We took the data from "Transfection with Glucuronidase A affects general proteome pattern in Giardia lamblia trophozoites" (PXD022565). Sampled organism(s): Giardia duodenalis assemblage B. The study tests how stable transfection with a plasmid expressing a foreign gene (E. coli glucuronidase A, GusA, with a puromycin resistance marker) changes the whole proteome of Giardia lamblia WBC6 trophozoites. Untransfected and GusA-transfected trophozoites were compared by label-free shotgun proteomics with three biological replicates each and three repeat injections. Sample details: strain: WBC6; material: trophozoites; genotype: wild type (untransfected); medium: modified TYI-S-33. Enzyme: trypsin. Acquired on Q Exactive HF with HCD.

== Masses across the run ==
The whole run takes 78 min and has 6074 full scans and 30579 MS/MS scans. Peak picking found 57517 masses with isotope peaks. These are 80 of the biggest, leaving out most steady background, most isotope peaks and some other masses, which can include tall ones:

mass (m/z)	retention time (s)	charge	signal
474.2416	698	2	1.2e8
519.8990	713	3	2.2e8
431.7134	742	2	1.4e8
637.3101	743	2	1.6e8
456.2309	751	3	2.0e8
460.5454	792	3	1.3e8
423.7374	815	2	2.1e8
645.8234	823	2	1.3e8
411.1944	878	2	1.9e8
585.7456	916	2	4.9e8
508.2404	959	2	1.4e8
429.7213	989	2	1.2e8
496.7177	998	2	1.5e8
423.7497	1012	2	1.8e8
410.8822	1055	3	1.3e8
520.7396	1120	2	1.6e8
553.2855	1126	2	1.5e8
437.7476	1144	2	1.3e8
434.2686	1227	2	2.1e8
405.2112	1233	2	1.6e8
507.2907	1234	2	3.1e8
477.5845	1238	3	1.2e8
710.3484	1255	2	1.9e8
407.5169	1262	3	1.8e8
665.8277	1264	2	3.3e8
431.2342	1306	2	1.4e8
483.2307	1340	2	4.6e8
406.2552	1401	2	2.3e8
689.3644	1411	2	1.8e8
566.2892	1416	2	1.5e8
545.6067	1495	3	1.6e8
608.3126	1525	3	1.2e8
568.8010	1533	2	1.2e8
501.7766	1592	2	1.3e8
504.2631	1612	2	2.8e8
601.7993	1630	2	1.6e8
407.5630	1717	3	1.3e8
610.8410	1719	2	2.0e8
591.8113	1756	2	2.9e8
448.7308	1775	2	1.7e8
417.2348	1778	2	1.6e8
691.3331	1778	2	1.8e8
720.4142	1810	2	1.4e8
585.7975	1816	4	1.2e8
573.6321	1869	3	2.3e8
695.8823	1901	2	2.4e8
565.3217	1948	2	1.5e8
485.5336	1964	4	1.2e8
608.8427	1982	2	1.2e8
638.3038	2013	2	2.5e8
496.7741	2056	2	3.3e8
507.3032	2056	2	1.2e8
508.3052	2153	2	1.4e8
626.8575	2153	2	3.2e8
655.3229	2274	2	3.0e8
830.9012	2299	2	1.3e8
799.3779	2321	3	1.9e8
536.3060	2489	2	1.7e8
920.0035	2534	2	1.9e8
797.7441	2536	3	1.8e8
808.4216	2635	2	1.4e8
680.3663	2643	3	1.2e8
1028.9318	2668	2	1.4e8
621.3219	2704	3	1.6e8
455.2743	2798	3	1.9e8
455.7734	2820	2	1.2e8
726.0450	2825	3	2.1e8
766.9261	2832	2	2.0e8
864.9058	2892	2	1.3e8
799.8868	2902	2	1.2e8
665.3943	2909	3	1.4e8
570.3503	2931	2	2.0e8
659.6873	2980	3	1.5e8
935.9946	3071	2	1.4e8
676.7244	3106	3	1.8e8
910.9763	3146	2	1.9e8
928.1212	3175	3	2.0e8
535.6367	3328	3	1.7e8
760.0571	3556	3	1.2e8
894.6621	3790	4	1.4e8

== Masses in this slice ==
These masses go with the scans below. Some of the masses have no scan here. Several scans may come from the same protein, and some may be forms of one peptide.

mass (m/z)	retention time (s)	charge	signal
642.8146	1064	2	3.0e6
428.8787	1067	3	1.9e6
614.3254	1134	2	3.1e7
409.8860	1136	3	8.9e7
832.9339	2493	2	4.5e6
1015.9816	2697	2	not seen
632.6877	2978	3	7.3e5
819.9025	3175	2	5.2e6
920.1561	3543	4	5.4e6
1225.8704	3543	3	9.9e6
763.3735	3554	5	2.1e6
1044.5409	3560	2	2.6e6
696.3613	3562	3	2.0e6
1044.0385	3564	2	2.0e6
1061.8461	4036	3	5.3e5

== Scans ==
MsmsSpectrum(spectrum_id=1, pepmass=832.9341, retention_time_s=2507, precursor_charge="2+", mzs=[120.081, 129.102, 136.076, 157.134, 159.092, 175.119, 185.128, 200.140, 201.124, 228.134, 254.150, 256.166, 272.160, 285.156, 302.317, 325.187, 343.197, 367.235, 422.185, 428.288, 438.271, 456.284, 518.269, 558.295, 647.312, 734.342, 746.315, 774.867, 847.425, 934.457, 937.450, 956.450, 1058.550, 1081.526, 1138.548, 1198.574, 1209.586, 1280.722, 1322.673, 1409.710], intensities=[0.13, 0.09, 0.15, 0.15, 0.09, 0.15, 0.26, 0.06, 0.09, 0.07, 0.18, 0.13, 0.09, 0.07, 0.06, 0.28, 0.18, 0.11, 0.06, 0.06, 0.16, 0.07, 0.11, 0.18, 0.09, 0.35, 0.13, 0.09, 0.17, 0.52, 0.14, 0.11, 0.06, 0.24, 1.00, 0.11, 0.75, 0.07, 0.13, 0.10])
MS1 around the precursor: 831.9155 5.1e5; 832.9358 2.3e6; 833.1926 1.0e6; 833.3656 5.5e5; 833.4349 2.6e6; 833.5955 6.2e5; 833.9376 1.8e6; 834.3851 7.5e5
Identified fragments:
* 120.08 = imm F
* 157.13 = a(2)
* 175.12 = y(1)
* 185.13 = b(2)
* 201.12 = SL internal
* 254.15 = LAS-H2O internal
* 256.17 = b(3)
* 272.16 = LAS internal
* 325.19 = b(4)-H2O
* 343.20 = b(4)
* 428.29 = a(5)
* 438.27 = b(5)-H2O
* 456.28 = b(5)
* 518.27 = y(4)
* 647.31 = y(5)
* 734.34 = y(6)
* 847.43 = y(7)
* 934.46 = y(8)
* 1081.53 = y(9)
* 1138.55 = y(10)
* 1209.59 = y(11)
* 1322.67 = y(12)
* 1409.71 = y(13)
Peptide: ALASLAGFSISEQQSR
Confidence: firm

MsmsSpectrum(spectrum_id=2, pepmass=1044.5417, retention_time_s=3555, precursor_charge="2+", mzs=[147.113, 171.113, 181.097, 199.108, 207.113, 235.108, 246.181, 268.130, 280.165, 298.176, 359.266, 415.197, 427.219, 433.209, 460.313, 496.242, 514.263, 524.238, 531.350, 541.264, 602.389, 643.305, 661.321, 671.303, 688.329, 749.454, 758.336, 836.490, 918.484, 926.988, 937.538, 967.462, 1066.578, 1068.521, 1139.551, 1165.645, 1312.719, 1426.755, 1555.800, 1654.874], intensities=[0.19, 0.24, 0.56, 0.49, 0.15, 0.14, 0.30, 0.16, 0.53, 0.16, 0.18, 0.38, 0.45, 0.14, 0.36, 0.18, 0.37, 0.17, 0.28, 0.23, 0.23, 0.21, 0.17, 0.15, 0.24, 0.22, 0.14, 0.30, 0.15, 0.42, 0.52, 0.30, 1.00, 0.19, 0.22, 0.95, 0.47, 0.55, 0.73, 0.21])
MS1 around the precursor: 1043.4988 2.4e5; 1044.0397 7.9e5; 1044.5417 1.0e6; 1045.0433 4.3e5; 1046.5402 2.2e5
Identified fragments:
* 147.11 = y(1)
* 171.11 = PT-CO internal
* 181.10 = PT-H2O internal
* 199.11 = PT internal
* 207.11 = a(2)
* 235.11 = b(2)
* 246.18 = y(2)
* 280.17 = PTV-H2O internal
* 298.18 = PTV internal
* 359.27 = y(3)
* 415.20 = b(4)-H2O
* 427.22 = PTVE internal
* 433.21 = b(4)
* 460.31 = y(4)
* 514.26 = b(5)-H2O
* 531.35 = y(5)
* 541.26 = PTVEN internal
* 602.39 = y(6)
* 643.31 = b(6)-H2O
* 661.32 = b(6)
* 688.33 = PTVENF internal
* 749.45 = y(7)
* 758.34 = b(7)-NH3
* 836.49 = y(8)
* 918.48 = y(17)-NH3++
* 926.99 = y(17)++
* 937.54 = y(9)
* 1066.58 = y(10)
* 1165.65 = y(11)
* 1312.72 = y(12)
* 1426.76 = y(13)
* 1555.80 = y(14)
* 1654.87 = y(15)
Peptide: FSPTVENFVETSFAATIVK as its M+1 isotope
Confidence: firm

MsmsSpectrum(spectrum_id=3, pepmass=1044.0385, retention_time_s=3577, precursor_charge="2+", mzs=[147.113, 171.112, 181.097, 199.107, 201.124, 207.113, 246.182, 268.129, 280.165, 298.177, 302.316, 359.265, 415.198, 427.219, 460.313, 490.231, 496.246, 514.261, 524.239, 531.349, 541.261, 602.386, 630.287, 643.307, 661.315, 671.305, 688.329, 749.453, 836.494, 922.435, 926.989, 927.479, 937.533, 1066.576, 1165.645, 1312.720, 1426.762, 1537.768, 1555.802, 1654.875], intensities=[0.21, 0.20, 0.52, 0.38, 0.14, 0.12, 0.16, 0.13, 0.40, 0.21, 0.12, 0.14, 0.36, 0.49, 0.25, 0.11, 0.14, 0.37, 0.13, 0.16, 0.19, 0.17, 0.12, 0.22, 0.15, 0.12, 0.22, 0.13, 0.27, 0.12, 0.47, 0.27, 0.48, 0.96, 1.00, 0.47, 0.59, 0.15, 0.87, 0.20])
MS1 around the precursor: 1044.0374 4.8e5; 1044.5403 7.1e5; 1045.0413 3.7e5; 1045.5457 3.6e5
Identified fragments:
* 147.11 = y(1)
* 171.11 = PT-CO internal
* 181.10 = PT-H2O internal
* 199.11 = PT internal
* 201.12 = TV internal
* 207.11 = a(2)
* 246.18 = y(2)
* 280.17 = PTV-H2O internal
* 298.18 = PTV internal
* 359.27 = y(3)
* 415.20 = b(4)-H2O
* 427.22 = PTVE internal
* 460.31 = y(4)
* 490.23 = VENF internal
* 514.26 = b(5)-H2O
* 531.35 = y(5)
* 541.26 = PTVEN internal
* 602.39 = y(6)
* 643.31 = b(6)-H2O
* 661.32 = b(6)
* 688.33 = PTVENF internal
* 749.45 = y(7)
* 836.49 = y(8)
* 922.44 = b(8)
* 926.99 = y(17)++
* 937.53 = y(9)
* 1066.58 = y(10)
* 1165.65 = y(11)
* 1312.72 = y(12)
* 1426.76 = y(13)
* 1537.77 = y(14)-H2O
* 1555.80 = y(14)
* 1654.88 = y(15)
Peptide: FSPTVENFVETSFAATIVK
Confidence: firm

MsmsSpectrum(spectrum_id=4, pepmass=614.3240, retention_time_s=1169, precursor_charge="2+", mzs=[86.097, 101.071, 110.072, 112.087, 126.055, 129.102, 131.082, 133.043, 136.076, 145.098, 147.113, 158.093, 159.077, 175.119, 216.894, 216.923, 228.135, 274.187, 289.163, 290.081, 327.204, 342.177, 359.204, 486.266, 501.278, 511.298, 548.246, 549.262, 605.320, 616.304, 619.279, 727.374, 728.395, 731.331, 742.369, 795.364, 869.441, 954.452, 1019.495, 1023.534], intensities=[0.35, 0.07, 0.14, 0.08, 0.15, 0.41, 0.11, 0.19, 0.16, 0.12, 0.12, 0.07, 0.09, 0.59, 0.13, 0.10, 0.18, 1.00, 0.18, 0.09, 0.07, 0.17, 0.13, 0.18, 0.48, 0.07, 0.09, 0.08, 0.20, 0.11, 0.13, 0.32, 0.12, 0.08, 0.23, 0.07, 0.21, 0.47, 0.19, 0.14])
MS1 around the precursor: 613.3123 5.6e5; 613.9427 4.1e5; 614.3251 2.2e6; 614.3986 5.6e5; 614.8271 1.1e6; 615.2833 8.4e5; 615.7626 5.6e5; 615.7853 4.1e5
Identified fragments:
* 86.10 = imm L/I
* 112.09 = imm R-NH3
* 158.09 = y(1)-NH3
* 175.12 = y(1)
* 228.14 = b(2)
* 342.18 = y(3)-NH3
* 359.20 = y(3)
* 501.28 = y(5)
* 605.32 = p-H2O++
* 616.30 = y(6)
* 727.37 = b(6)
* 731.33 = y(7)
* 869.44 = b(8)
Peptide: INLRDDAAPSR
Confidence: firm

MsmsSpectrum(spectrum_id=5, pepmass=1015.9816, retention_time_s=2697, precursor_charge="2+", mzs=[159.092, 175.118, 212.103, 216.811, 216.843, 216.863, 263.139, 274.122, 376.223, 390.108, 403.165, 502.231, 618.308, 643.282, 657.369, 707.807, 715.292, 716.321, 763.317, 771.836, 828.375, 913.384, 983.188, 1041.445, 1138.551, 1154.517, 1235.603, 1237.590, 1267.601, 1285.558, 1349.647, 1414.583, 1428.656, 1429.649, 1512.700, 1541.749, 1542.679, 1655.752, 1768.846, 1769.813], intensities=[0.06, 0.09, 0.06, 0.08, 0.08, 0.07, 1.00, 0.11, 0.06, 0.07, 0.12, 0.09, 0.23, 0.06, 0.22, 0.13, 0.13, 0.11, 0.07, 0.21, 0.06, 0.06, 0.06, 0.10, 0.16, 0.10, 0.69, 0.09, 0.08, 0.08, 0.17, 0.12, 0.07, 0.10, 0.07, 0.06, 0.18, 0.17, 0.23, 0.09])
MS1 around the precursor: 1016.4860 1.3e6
Identified fragments:
* 263.14 = y(2)
* 274.12 = b(2)
* 376.22 = y(3)
* 403.17 = b(3)
* 502.23 = b(4)
* 643.28 = b(11)++
* 707.81 = b(12)++
* 763.32 = b(13)-NH3++
* 771.84 = b(13)++
* 828.38 = b(14)++
* 1285.56 = b(11)
* 1414.58 = b(12)
* 1512.70 = y(13)-NH3
* 1542.68 = b(13)
* 1655.75 = b(14)
* 1768.85 = b(15)
Peptide: IC[Carbamidomethyl]EVPHGSYNQEQIIPF
Confidence: firm

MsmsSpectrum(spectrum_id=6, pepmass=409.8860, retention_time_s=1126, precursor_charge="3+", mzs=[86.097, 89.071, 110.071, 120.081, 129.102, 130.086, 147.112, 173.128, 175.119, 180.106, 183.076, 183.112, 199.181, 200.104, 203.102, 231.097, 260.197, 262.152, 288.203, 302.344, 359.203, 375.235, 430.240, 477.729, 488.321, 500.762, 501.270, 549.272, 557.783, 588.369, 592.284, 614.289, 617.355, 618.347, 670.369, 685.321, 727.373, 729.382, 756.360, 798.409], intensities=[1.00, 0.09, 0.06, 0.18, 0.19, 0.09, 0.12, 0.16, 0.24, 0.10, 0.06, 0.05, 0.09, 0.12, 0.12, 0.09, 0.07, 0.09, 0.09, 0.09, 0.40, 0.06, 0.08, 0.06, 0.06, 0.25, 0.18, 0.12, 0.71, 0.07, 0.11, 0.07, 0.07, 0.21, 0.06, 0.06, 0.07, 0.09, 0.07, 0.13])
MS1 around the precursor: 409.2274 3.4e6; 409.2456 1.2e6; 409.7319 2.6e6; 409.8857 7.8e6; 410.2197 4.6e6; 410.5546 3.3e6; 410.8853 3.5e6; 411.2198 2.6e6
The same neutral mass as scan 4, at another charge. Recurring here: scan 4's b(6), y(1) and y(3).
Identified fragments:
* 86.10 = imm L/I
* 175.12 = y(1)
* 180.11 = y(3)++
* 262.15 = y(2)
* 359.20 = y(3)
* 430.24 = y(4)
* 500.76 = y(9)++
* 549.27 = y(10)-NH3++
* 557.78 = y(10)++
* 727.37 = b(6)
* 798.41 = b(7)
Peptide: INLRDDAAPSR
Confidence: firm

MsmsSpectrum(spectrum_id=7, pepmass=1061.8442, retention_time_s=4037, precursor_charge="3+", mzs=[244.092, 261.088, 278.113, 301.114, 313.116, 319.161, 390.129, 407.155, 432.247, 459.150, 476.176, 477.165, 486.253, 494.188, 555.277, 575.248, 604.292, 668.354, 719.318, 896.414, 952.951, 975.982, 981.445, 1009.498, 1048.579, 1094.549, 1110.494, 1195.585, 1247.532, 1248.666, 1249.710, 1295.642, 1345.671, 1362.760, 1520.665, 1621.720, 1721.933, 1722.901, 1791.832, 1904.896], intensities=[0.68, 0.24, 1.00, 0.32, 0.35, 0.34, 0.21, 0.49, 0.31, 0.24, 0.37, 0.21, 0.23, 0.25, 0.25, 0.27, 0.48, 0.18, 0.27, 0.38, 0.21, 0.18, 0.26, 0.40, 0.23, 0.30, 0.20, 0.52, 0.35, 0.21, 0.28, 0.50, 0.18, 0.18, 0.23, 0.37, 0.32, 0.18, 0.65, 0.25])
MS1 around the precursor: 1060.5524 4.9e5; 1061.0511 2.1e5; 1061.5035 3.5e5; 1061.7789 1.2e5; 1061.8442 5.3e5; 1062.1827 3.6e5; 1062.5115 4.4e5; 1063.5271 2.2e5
Identified fragments: none
Peptide: no reliable match

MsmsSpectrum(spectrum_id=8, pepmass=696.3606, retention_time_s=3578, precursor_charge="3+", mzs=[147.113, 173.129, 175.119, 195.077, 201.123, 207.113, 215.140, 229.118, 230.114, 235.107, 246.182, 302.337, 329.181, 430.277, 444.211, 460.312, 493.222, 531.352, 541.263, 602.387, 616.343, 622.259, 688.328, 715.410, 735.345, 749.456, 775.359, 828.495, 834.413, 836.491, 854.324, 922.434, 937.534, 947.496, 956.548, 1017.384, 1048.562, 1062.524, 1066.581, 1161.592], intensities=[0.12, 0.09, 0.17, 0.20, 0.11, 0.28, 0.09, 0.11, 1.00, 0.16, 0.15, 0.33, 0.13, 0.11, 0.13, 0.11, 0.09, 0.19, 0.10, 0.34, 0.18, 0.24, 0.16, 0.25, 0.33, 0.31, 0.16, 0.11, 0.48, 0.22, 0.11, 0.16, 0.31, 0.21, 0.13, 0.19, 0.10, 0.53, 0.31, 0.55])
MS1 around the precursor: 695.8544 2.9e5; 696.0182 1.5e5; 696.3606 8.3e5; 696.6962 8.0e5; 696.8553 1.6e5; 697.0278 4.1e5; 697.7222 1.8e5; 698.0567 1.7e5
The same neutral mass as scan 3, in a different charge state and at about the same time. The peaks in common include scan 3's y(2), y(4), y(5), y(6), y(7), y(8), y(9) and y(10).
Identified fragments:
* 147.11 = y(1)
* 207.11 = a(2)
* 235.11 = b(2)
* 246.18 = y(2)
* 460.31 = y(4)
* 531.35 = y(5)
* 541.26 = PTVEN internal
* 602.39 = y(6)
* 688.33 = PTVENF internal
* 749.46 = y(7)
* 775.36 = b(7)
* 836.49 = y(8)
* 922.43 = b(8)
* 937.53 = y(9)
* 1048.56 = y(10)-H2O
* 1066.58 = y(10)
Peptide: FSPTVENFVETSFAATIVK
Confidence: firm
Probable second peptide in the scan: TQVDIVLEC[Carbamidomethyl]TGR (2+, m/z 695.85): y(1) 175.12, b(2) 230.11, b(3) 329.18, b(4) 444.21, y(4) 493.22, y(5) 622.26, y(6) 735.35, y(7) 834.41, y(8) 947.50, y(9) 1062.52, y(10) 1161.59

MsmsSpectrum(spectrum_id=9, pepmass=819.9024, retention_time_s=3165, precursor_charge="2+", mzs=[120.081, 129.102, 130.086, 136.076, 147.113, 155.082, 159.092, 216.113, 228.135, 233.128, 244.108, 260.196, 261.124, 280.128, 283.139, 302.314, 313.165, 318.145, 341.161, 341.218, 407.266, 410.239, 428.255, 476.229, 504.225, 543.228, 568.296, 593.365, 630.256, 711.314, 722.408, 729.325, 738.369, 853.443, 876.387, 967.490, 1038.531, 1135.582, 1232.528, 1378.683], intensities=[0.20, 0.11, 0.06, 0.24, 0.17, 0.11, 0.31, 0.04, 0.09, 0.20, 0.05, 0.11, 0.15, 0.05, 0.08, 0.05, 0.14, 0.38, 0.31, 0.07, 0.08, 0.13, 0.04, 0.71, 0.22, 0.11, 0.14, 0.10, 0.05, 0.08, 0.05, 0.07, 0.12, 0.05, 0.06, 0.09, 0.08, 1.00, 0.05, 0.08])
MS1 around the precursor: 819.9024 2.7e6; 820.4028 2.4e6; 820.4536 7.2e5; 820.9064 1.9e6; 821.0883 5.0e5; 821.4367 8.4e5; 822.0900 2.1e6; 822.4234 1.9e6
Identified fragments:
* 120.08 = imm F
* 129.10 = y(1)-H2O
* 130.09 = y(1)-NH3
* 136.08 = imm Y
* 147.11 = y(1)
* 155.08 = PG internal
* 159.09 = imm W
* 216.11 = GW-CO internal
* 233.13 = a(2)
* 244.11 = GW internal
* 260.20 = y(2)
* 261.12 = b(2)
* 283.14 = PAN internal
* 318.15 = b(3)
* 341.16 = PGW internal
* 407.27 = y(3)
* 476.23 = a(4)
* 504.23 = b(4)
* 568.30 = y(10)++
* 593.37 = y(5)
* 630.26 = PANMES internal
* 722.41 = y(6)
* 738.37 = y(13)++
* 853.44 = y(7)
* 967.49 = y(8)
* 1038.53 = y(9)
* 1135.58 = y(10)
* 1232.53 = b(11)
* 1378.68 = y(12)
Peptide: YPGWPANMESVFLK
Confidence: firm

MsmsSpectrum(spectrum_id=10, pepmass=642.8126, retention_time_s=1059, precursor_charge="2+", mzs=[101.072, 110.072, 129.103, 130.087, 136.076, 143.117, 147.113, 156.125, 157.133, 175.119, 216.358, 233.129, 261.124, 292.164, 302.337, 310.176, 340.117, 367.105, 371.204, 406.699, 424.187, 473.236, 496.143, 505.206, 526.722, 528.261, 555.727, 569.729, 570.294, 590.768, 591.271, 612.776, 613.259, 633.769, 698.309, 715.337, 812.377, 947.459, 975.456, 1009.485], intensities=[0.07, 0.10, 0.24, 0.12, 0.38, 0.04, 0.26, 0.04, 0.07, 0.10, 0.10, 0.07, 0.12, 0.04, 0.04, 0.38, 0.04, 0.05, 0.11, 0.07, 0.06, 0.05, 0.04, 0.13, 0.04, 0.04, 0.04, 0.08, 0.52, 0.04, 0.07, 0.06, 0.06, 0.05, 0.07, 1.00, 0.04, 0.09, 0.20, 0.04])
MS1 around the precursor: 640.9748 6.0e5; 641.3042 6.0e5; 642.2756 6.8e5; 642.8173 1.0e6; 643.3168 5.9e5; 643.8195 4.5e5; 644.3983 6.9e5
Identified fragments:
* 129.10 = y(1)-H2O
* 130.09 = y(1)-NH3
* 136.08 = imm Y
* 147.11 = y(1)
* 233.13 = PY-CO internal
* 261.12 = PY internal
* 292.16 = y(2)-H2O
* 310.18 = y(2)
* 371.20 = b(3)
* 406.70 = b(8)++
* 424.19 = PYY internal
* 473.24 = y(3)
* 570.29 = y(4)
* 698.31 = b(7)-NH3
* 715.34 = b(7)
* 947.46 = a(9)
* 975.46 = b(9)
Peptide: RVDAGTDPYYK
Confidence: firm

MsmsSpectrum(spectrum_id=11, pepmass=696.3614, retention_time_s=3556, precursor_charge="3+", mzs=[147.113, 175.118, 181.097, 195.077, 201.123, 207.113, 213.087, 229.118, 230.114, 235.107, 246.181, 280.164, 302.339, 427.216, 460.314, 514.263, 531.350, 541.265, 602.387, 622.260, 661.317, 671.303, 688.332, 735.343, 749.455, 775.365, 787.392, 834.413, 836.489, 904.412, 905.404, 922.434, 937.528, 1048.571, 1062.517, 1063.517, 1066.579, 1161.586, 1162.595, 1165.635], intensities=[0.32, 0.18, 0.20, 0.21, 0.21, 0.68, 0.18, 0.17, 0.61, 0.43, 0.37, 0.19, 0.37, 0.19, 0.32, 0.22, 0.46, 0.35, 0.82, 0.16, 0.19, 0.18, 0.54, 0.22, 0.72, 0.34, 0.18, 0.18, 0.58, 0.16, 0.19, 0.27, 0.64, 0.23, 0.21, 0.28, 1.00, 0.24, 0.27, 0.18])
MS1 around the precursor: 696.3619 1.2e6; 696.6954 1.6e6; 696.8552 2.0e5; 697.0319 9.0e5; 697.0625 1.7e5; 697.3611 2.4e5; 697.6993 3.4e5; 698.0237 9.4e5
The same neutral mass as scan 3, in a different charge state and at about the same time. Recurring here: scan 3's y(4), y(5), y(6), y(7), y(8), y(9), y(10) and y(11).
Identified fragments:
* 147.11 = y(1)
* 201.12 = TV internal
* 207.11 = a(2)
* 229.12 = VE internal
* 235.11 = b(2)
* 246.18 = y(2)
* 427.22 = PTVE internal
* 460.31 = y(4)
* 514.26 = b(5)-H2O
* 531.35 = y(5)
* 541.27 = PTVEN internal
* 602.39 = y(6)
* 661.32 = b(6)
* 688.33 = PTVENF internal
* 749.46 = y(7)
* 775.37 = b(7)
* 836.49 = y(8)
* 904.41 = b(8)-H2O
* 905.40 = b(8)-NH3
* 922.43 = b(8)
* 937.53 = y(9)
* 1048.57 = y(10)-H2O
* 1066.58 = y(10)
* 1165.64 = y(11)
Peptide: FSPTVENFVETSFAATIVK
Confidence: firm

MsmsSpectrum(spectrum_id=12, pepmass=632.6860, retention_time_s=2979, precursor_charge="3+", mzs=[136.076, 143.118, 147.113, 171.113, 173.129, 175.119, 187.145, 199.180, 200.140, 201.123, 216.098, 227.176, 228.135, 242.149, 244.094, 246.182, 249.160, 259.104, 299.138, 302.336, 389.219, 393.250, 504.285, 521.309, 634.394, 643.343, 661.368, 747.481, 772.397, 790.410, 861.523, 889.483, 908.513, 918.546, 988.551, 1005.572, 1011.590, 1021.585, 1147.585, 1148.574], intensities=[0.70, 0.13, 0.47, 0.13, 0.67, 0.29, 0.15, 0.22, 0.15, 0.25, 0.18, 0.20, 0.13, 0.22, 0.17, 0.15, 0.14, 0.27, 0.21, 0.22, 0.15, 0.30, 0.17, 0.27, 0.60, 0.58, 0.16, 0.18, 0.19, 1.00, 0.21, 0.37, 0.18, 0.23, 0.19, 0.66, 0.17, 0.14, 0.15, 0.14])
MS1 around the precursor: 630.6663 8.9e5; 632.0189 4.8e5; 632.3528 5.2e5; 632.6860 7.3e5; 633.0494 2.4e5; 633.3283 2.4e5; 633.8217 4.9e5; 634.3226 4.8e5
Identified fragments:
* 143.12 = GL-CO internal
* 147.11 = y(1)
* 171.11 = GL internal
* 199.18 = LL-CO internal
* 200.14 = NL-CO internal
* 216.10 = QS internal
* 227.18 = LL internal
* 228.14 = NL internal
* 242.15 = LQ internal
* 246.18 = y(2)
* 259.10 = SGN internal
* 389.22 = LQF internal
* 393.25 = y(3)
* 504.29 = y(4)-NH3
* 521.31 = y(4)
* 634.39 = y(5)
* 643.34 = b(6)
* 747.48 = y(6)
* 772.40 = b(7)-H2O
* 790.41 = b(7)
* 861.52 = y(7)
* 889.48 = b(8)
* 918.55 = y(8)
* 988.55 = y(9)-NH3
* 1005.57 = y(9)
* 1147.59 = b(11)
Peptide: KGLQSEFVSGNLLQFVK as its M+2 isotope
Confidence: firm

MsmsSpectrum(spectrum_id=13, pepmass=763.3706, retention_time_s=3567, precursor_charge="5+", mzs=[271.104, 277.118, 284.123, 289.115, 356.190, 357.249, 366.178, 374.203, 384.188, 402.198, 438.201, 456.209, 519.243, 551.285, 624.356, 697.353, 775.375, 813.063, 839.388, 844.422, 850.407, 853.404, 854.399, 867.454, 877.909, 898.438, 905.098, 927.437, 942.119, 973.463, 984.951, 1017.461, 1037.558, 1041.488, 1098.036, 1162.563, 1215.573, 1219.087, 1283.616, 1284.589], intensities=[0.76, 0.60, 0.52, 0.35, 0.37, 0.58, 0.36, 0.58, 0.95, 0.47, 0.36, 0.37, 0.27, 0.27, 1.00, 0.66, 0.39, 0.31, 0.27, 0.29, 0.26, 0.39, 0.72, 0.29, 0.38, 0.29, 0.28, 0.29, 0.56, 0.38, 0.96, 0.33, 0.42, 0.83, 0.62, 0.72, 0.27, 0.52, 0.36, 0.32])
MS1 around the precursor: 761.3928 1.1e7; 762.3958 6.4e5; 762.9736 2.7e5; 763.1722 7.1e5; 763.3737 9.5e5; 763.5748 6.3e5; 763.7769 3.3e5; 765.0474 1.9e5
Identified fragments:
* 271.10 = b(4)-H2O
* 277.12 = FE internal
* 284.12 = PAD internal
* 289.12 = b(4)
* 374.20 = a(5)
* 384.19 = b(5)-H2O
* 402.20 = b(5)
* 456.21 = PADAT internal
* 519.24 = y(4)
* 775.38 = y(19)+++
* 813.06 = y(20)+++
* 839.39 = b(10)-H2O
* 854.40 = y(7)
* 877.91 = y(14)++
* 905.10 = y(22)+++
* 927.44 = y(15)++
* 984.95 = y(16)++
* 1017.46 = y(8)
* 1041.49 = y(17)++
* 1098.04 = y(18)++
* 1162.56 = y(19)++
* 1219.09 = y(20)++
* 1283.62 = y(21)++
Peptide: GSGSIPADATLQFEIELLDVVEKDHEYPHTNEEK as its M+2 isotope
Confidence: tentative
Close rivals: GSGSIPADATLQ[Deamidated]FEIELLDVVEKDHEYPHTNEEK as its M+1 isotope - speculative

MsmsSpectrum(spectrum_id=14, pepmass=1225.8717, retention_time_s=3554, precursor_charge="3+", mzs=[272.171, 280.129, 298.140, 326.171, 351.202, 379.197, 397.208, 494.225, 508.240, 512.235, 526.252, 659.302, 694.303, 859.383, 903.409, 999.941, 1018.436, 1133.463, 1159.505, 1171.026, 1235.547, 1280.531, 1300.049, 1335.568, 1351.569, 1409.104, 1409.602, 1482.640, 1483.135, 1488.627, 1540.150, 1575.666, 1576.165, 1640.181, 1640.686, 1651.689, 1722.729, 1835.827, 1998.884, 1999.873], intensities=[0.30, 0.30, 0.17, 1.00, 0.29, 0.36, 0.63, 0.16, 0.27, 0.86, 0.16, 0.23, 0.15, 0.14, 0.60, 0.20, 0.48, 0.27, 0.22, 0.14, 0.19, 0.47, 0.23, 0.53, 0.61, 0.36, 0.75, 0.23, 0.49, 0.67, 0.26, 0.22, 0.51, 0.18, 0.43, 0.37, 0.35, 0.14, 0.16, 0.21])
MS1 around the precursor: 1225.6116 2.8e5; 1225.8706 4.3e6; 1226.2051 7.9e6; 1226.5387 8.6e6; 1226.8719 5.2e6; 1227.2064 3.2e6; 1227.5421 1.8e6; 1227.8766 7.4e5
Identified fragments:
* 272.17 = y(2)
* 280.13 = b(3)-H2O
* 298.14 = b(3)
* 326.17 = PVE internal
* 379.20 = b(4)-H2O
* 397.21 = b(4)
* 508.24 = b(5)-H2O
* 512.24 = PVEAD internal
* 526.25 = b(5)
* 659.30 = PVEADF internal
* 694.30 = b(7)-H2O
* 859.38 = b(8)
* 903.41 = y(8)
* 999.94 = y(17)++
* 1018.44 = y(9)
* 1133.46 = y(10)
* 1171.03 = y(20)++
* 1235.55 = y(21)++
* 1280.53 = y(11)
* 1300.05 = y(22)++
* 1335.57 = b(12)
* 1351.57 = y(12)
* 1409.10 = y(24)++
* 1409.60 = y(24)++ isotope
* 1482.64 = y(25)++
* 1483.14 = y(25)++ isotope
* 1488.63 = y(13)
* 1540.15 = y(26)++
* 1575.67 = y(27)++
* 1576.17 = y(27)++ isotope
* 1651.69 = y(14)
* 1722.73 = y(15)
* 1835.83 = y(16)
* 1998.88 = y(17)
* 1999.87 = y(17) isotope
Peptide: EAPVEADFFAEENLDYLAYHAFDDQC[Carbamidomethyl]TGANPR
Confidence: firm

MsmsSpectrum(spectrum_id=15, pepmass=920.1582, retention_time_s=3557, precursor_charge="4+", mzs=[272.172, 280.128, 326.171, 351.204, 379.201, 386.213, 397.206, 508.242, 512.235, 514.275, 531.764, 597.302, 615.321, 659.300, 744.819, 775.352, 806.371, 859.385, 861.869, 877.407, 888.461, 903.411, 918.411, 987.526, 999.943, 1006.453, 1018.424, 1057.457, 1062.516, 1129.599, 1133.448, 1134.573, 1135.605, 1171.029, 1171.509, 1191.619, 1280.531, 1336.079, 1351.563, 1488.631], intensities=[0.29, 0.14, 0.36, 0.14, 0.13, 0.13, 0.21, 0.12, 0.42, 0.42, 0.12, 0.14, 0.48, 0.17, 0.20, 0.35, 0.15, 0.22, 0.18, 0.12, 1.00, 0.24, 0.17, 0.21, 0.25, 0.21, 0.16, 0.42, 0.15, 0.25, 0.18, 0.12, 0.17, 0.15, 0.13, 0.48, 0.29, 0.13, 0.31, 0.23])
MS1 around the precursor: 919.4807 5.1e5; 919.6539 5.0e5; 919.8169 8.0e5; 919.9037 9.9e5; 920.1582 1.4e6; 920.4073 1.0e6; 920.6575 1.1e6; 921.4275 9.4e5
Identified fragments:
* 272.17 = y(2)
* 280.13 = b(3)-H2O
* 326.17 = PVE internal
* 379.20 = b(4)-H2O
* 386.21 = y(3)
* 397.21 = b(4)
* 508.24 = b(5)-H2O
* 512.24 = PVEAD internal
* 514.28 = y(5)
* 615.32 = y(6)
* 659.30 = PVEADF internal
* 744.82 = y(13)++
* 775.35 = y(7)
* 859.39 = b(8)
* 861.87 = y(15)++
* 903.41 = y(8)
* 918.41 = y(16)++
* 999.94 = y(17)++
* 1006.45 = b(9)
* 1057.46 = y(18)++
* 1171.03 = y(20)++
* 1280.53 = y(11)
* 1351.56 = y(12)
* 1488.63 = y(13)
Peptide: EAPVEADFFAEENLDYLAYHAFDDQC[Carbamidomethyl]TGANPR as its M+2 isotope
Confidence: fair
Close rivals: EAPVEADFFAEEN[Deamidated]LDYLAYHAFDDQC[Carbamidomethyl]TGANPR as its M+1 isotope - speculative

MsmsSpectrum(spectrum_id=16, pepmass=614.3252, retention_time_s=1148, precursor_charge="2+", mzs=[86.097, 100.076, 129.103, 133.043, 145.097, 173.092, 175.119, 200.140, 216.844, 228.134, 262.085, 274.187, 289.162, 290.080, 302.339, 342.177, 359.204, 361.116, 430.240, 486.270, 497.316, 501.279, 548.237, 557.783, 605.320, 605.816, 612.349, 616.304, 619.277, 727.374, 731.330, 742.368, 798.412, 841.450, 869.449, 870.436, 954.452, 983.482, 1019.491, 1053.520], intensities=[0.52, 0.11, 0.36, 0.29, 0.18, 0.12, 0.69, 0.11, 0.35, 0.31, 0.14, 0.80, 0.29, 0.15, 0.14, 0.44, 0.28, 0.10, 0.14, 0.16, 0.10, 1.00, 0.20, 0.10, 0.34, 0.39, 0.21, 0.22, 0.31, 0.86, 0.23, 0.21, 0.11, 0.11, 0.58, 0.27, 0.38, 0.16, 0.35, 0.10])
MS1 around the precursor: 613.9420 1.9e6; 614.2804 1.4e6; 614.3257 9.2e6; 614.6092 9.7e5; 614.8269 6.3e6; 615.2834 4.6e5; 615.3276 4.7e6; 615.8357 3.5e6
The same neutral mass as scan 6, at another charge and at about the same time. The peaks in common include scan 6's b(6), b(7), y(1), y(3), y(4) and y(10)++.
Identified fragments:
* 86.10 = imm L/I
* 175.12 = y(1)
* 200.14 = a(2)
* 228.13 = b(2)
* 342.18 = y(3)-NH3
* 359.20 = y(3)
* 430.24 = y(4)
* 497.32 = b(4)
* 501.28 = y(5)
* 557.78 = y(10)++
* 605.32 = p-H2O++
* 605.82 = p-NH3++
* 612.35 = b(5)
* 616.30 = y(6)
* 727.37 = b(6)
* 731.33 = y(7)
* 798.41 = b(7)
* 841.45 = a(8)
* 869.45 = b(8)
* 983.48 = y(9)-NH3
Peptide: INLRDDAAPSR
Confidence: firm

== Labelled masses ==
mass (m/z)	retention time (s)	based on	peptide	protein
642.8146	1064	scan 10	RVDAGTDPYYK	Aminoacyl-histidine dipeptidase (A0A132NS03)
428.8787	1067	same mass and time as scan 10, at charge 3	RVDAGTDPYYK	Aminoacyl-histidine dipeptidase (A0A132NS03)
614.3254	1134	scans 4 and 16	INLRDDAAPSR	-
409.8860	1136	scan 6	INLRDDAAPSR	-
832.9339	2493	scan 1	ALASLAGFSISEQQSR	Aminoacyl-histidine dipeptidase (A0A132NS03)
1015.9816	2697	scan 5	IC[Carbamidomethyl]EVPHGSYNQEQIIPF	Aminoacyl-histidine dipeptidase (A0A132NS03)
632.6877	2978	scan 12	KGLQSEFVSGNLLQFVK as its M+2 isotope	-
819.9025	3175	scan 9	YPGWPANMESVFLK	Aminoacyl-histidine dipeptidase (A0A132NS03)
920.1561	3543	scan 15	EAPVEADFFAEENLDYLAYHAFDDQC[Carbamidomethyl]TGANPR as its M+2 isotope (uncertain)	-
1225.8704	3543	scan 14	EAPVEADFFAEENLDYLAYHAFDDQC[Carbamidomethyl]TGANPR	-
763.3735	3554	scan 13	GSGSIPADATLQFEIELLDVVEKDHEYPHTNEEK as its M+2 isotope (uncertain)	-
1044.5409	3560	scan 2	FSPTVENFVETSFAATIVK as its M+1 isotope	Aminoacyl-histidine dipeptidase (A0A132NS03)
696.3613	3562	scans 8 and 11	FSPTVENFVETSFAATIVK	Aminoacyl-histidine dipeptidase (A0A132NS03)
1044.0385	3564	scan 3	FSPTVENFVETSFAATIVK	Aminoacyl-histidine dipeptidase (A0A132NS03)
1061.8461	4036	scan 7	not assigned	-

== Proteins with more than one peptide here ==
- Scans 1, 2, 3, 5, 8, 9, 10 and 11: 5 peptides of Aminoacyl-histidine dipeptidase (QR46_3113, A0A132NS03). These scans cover residues 29-45, 217-227, 350-368 and 399-428 of its 506 residues.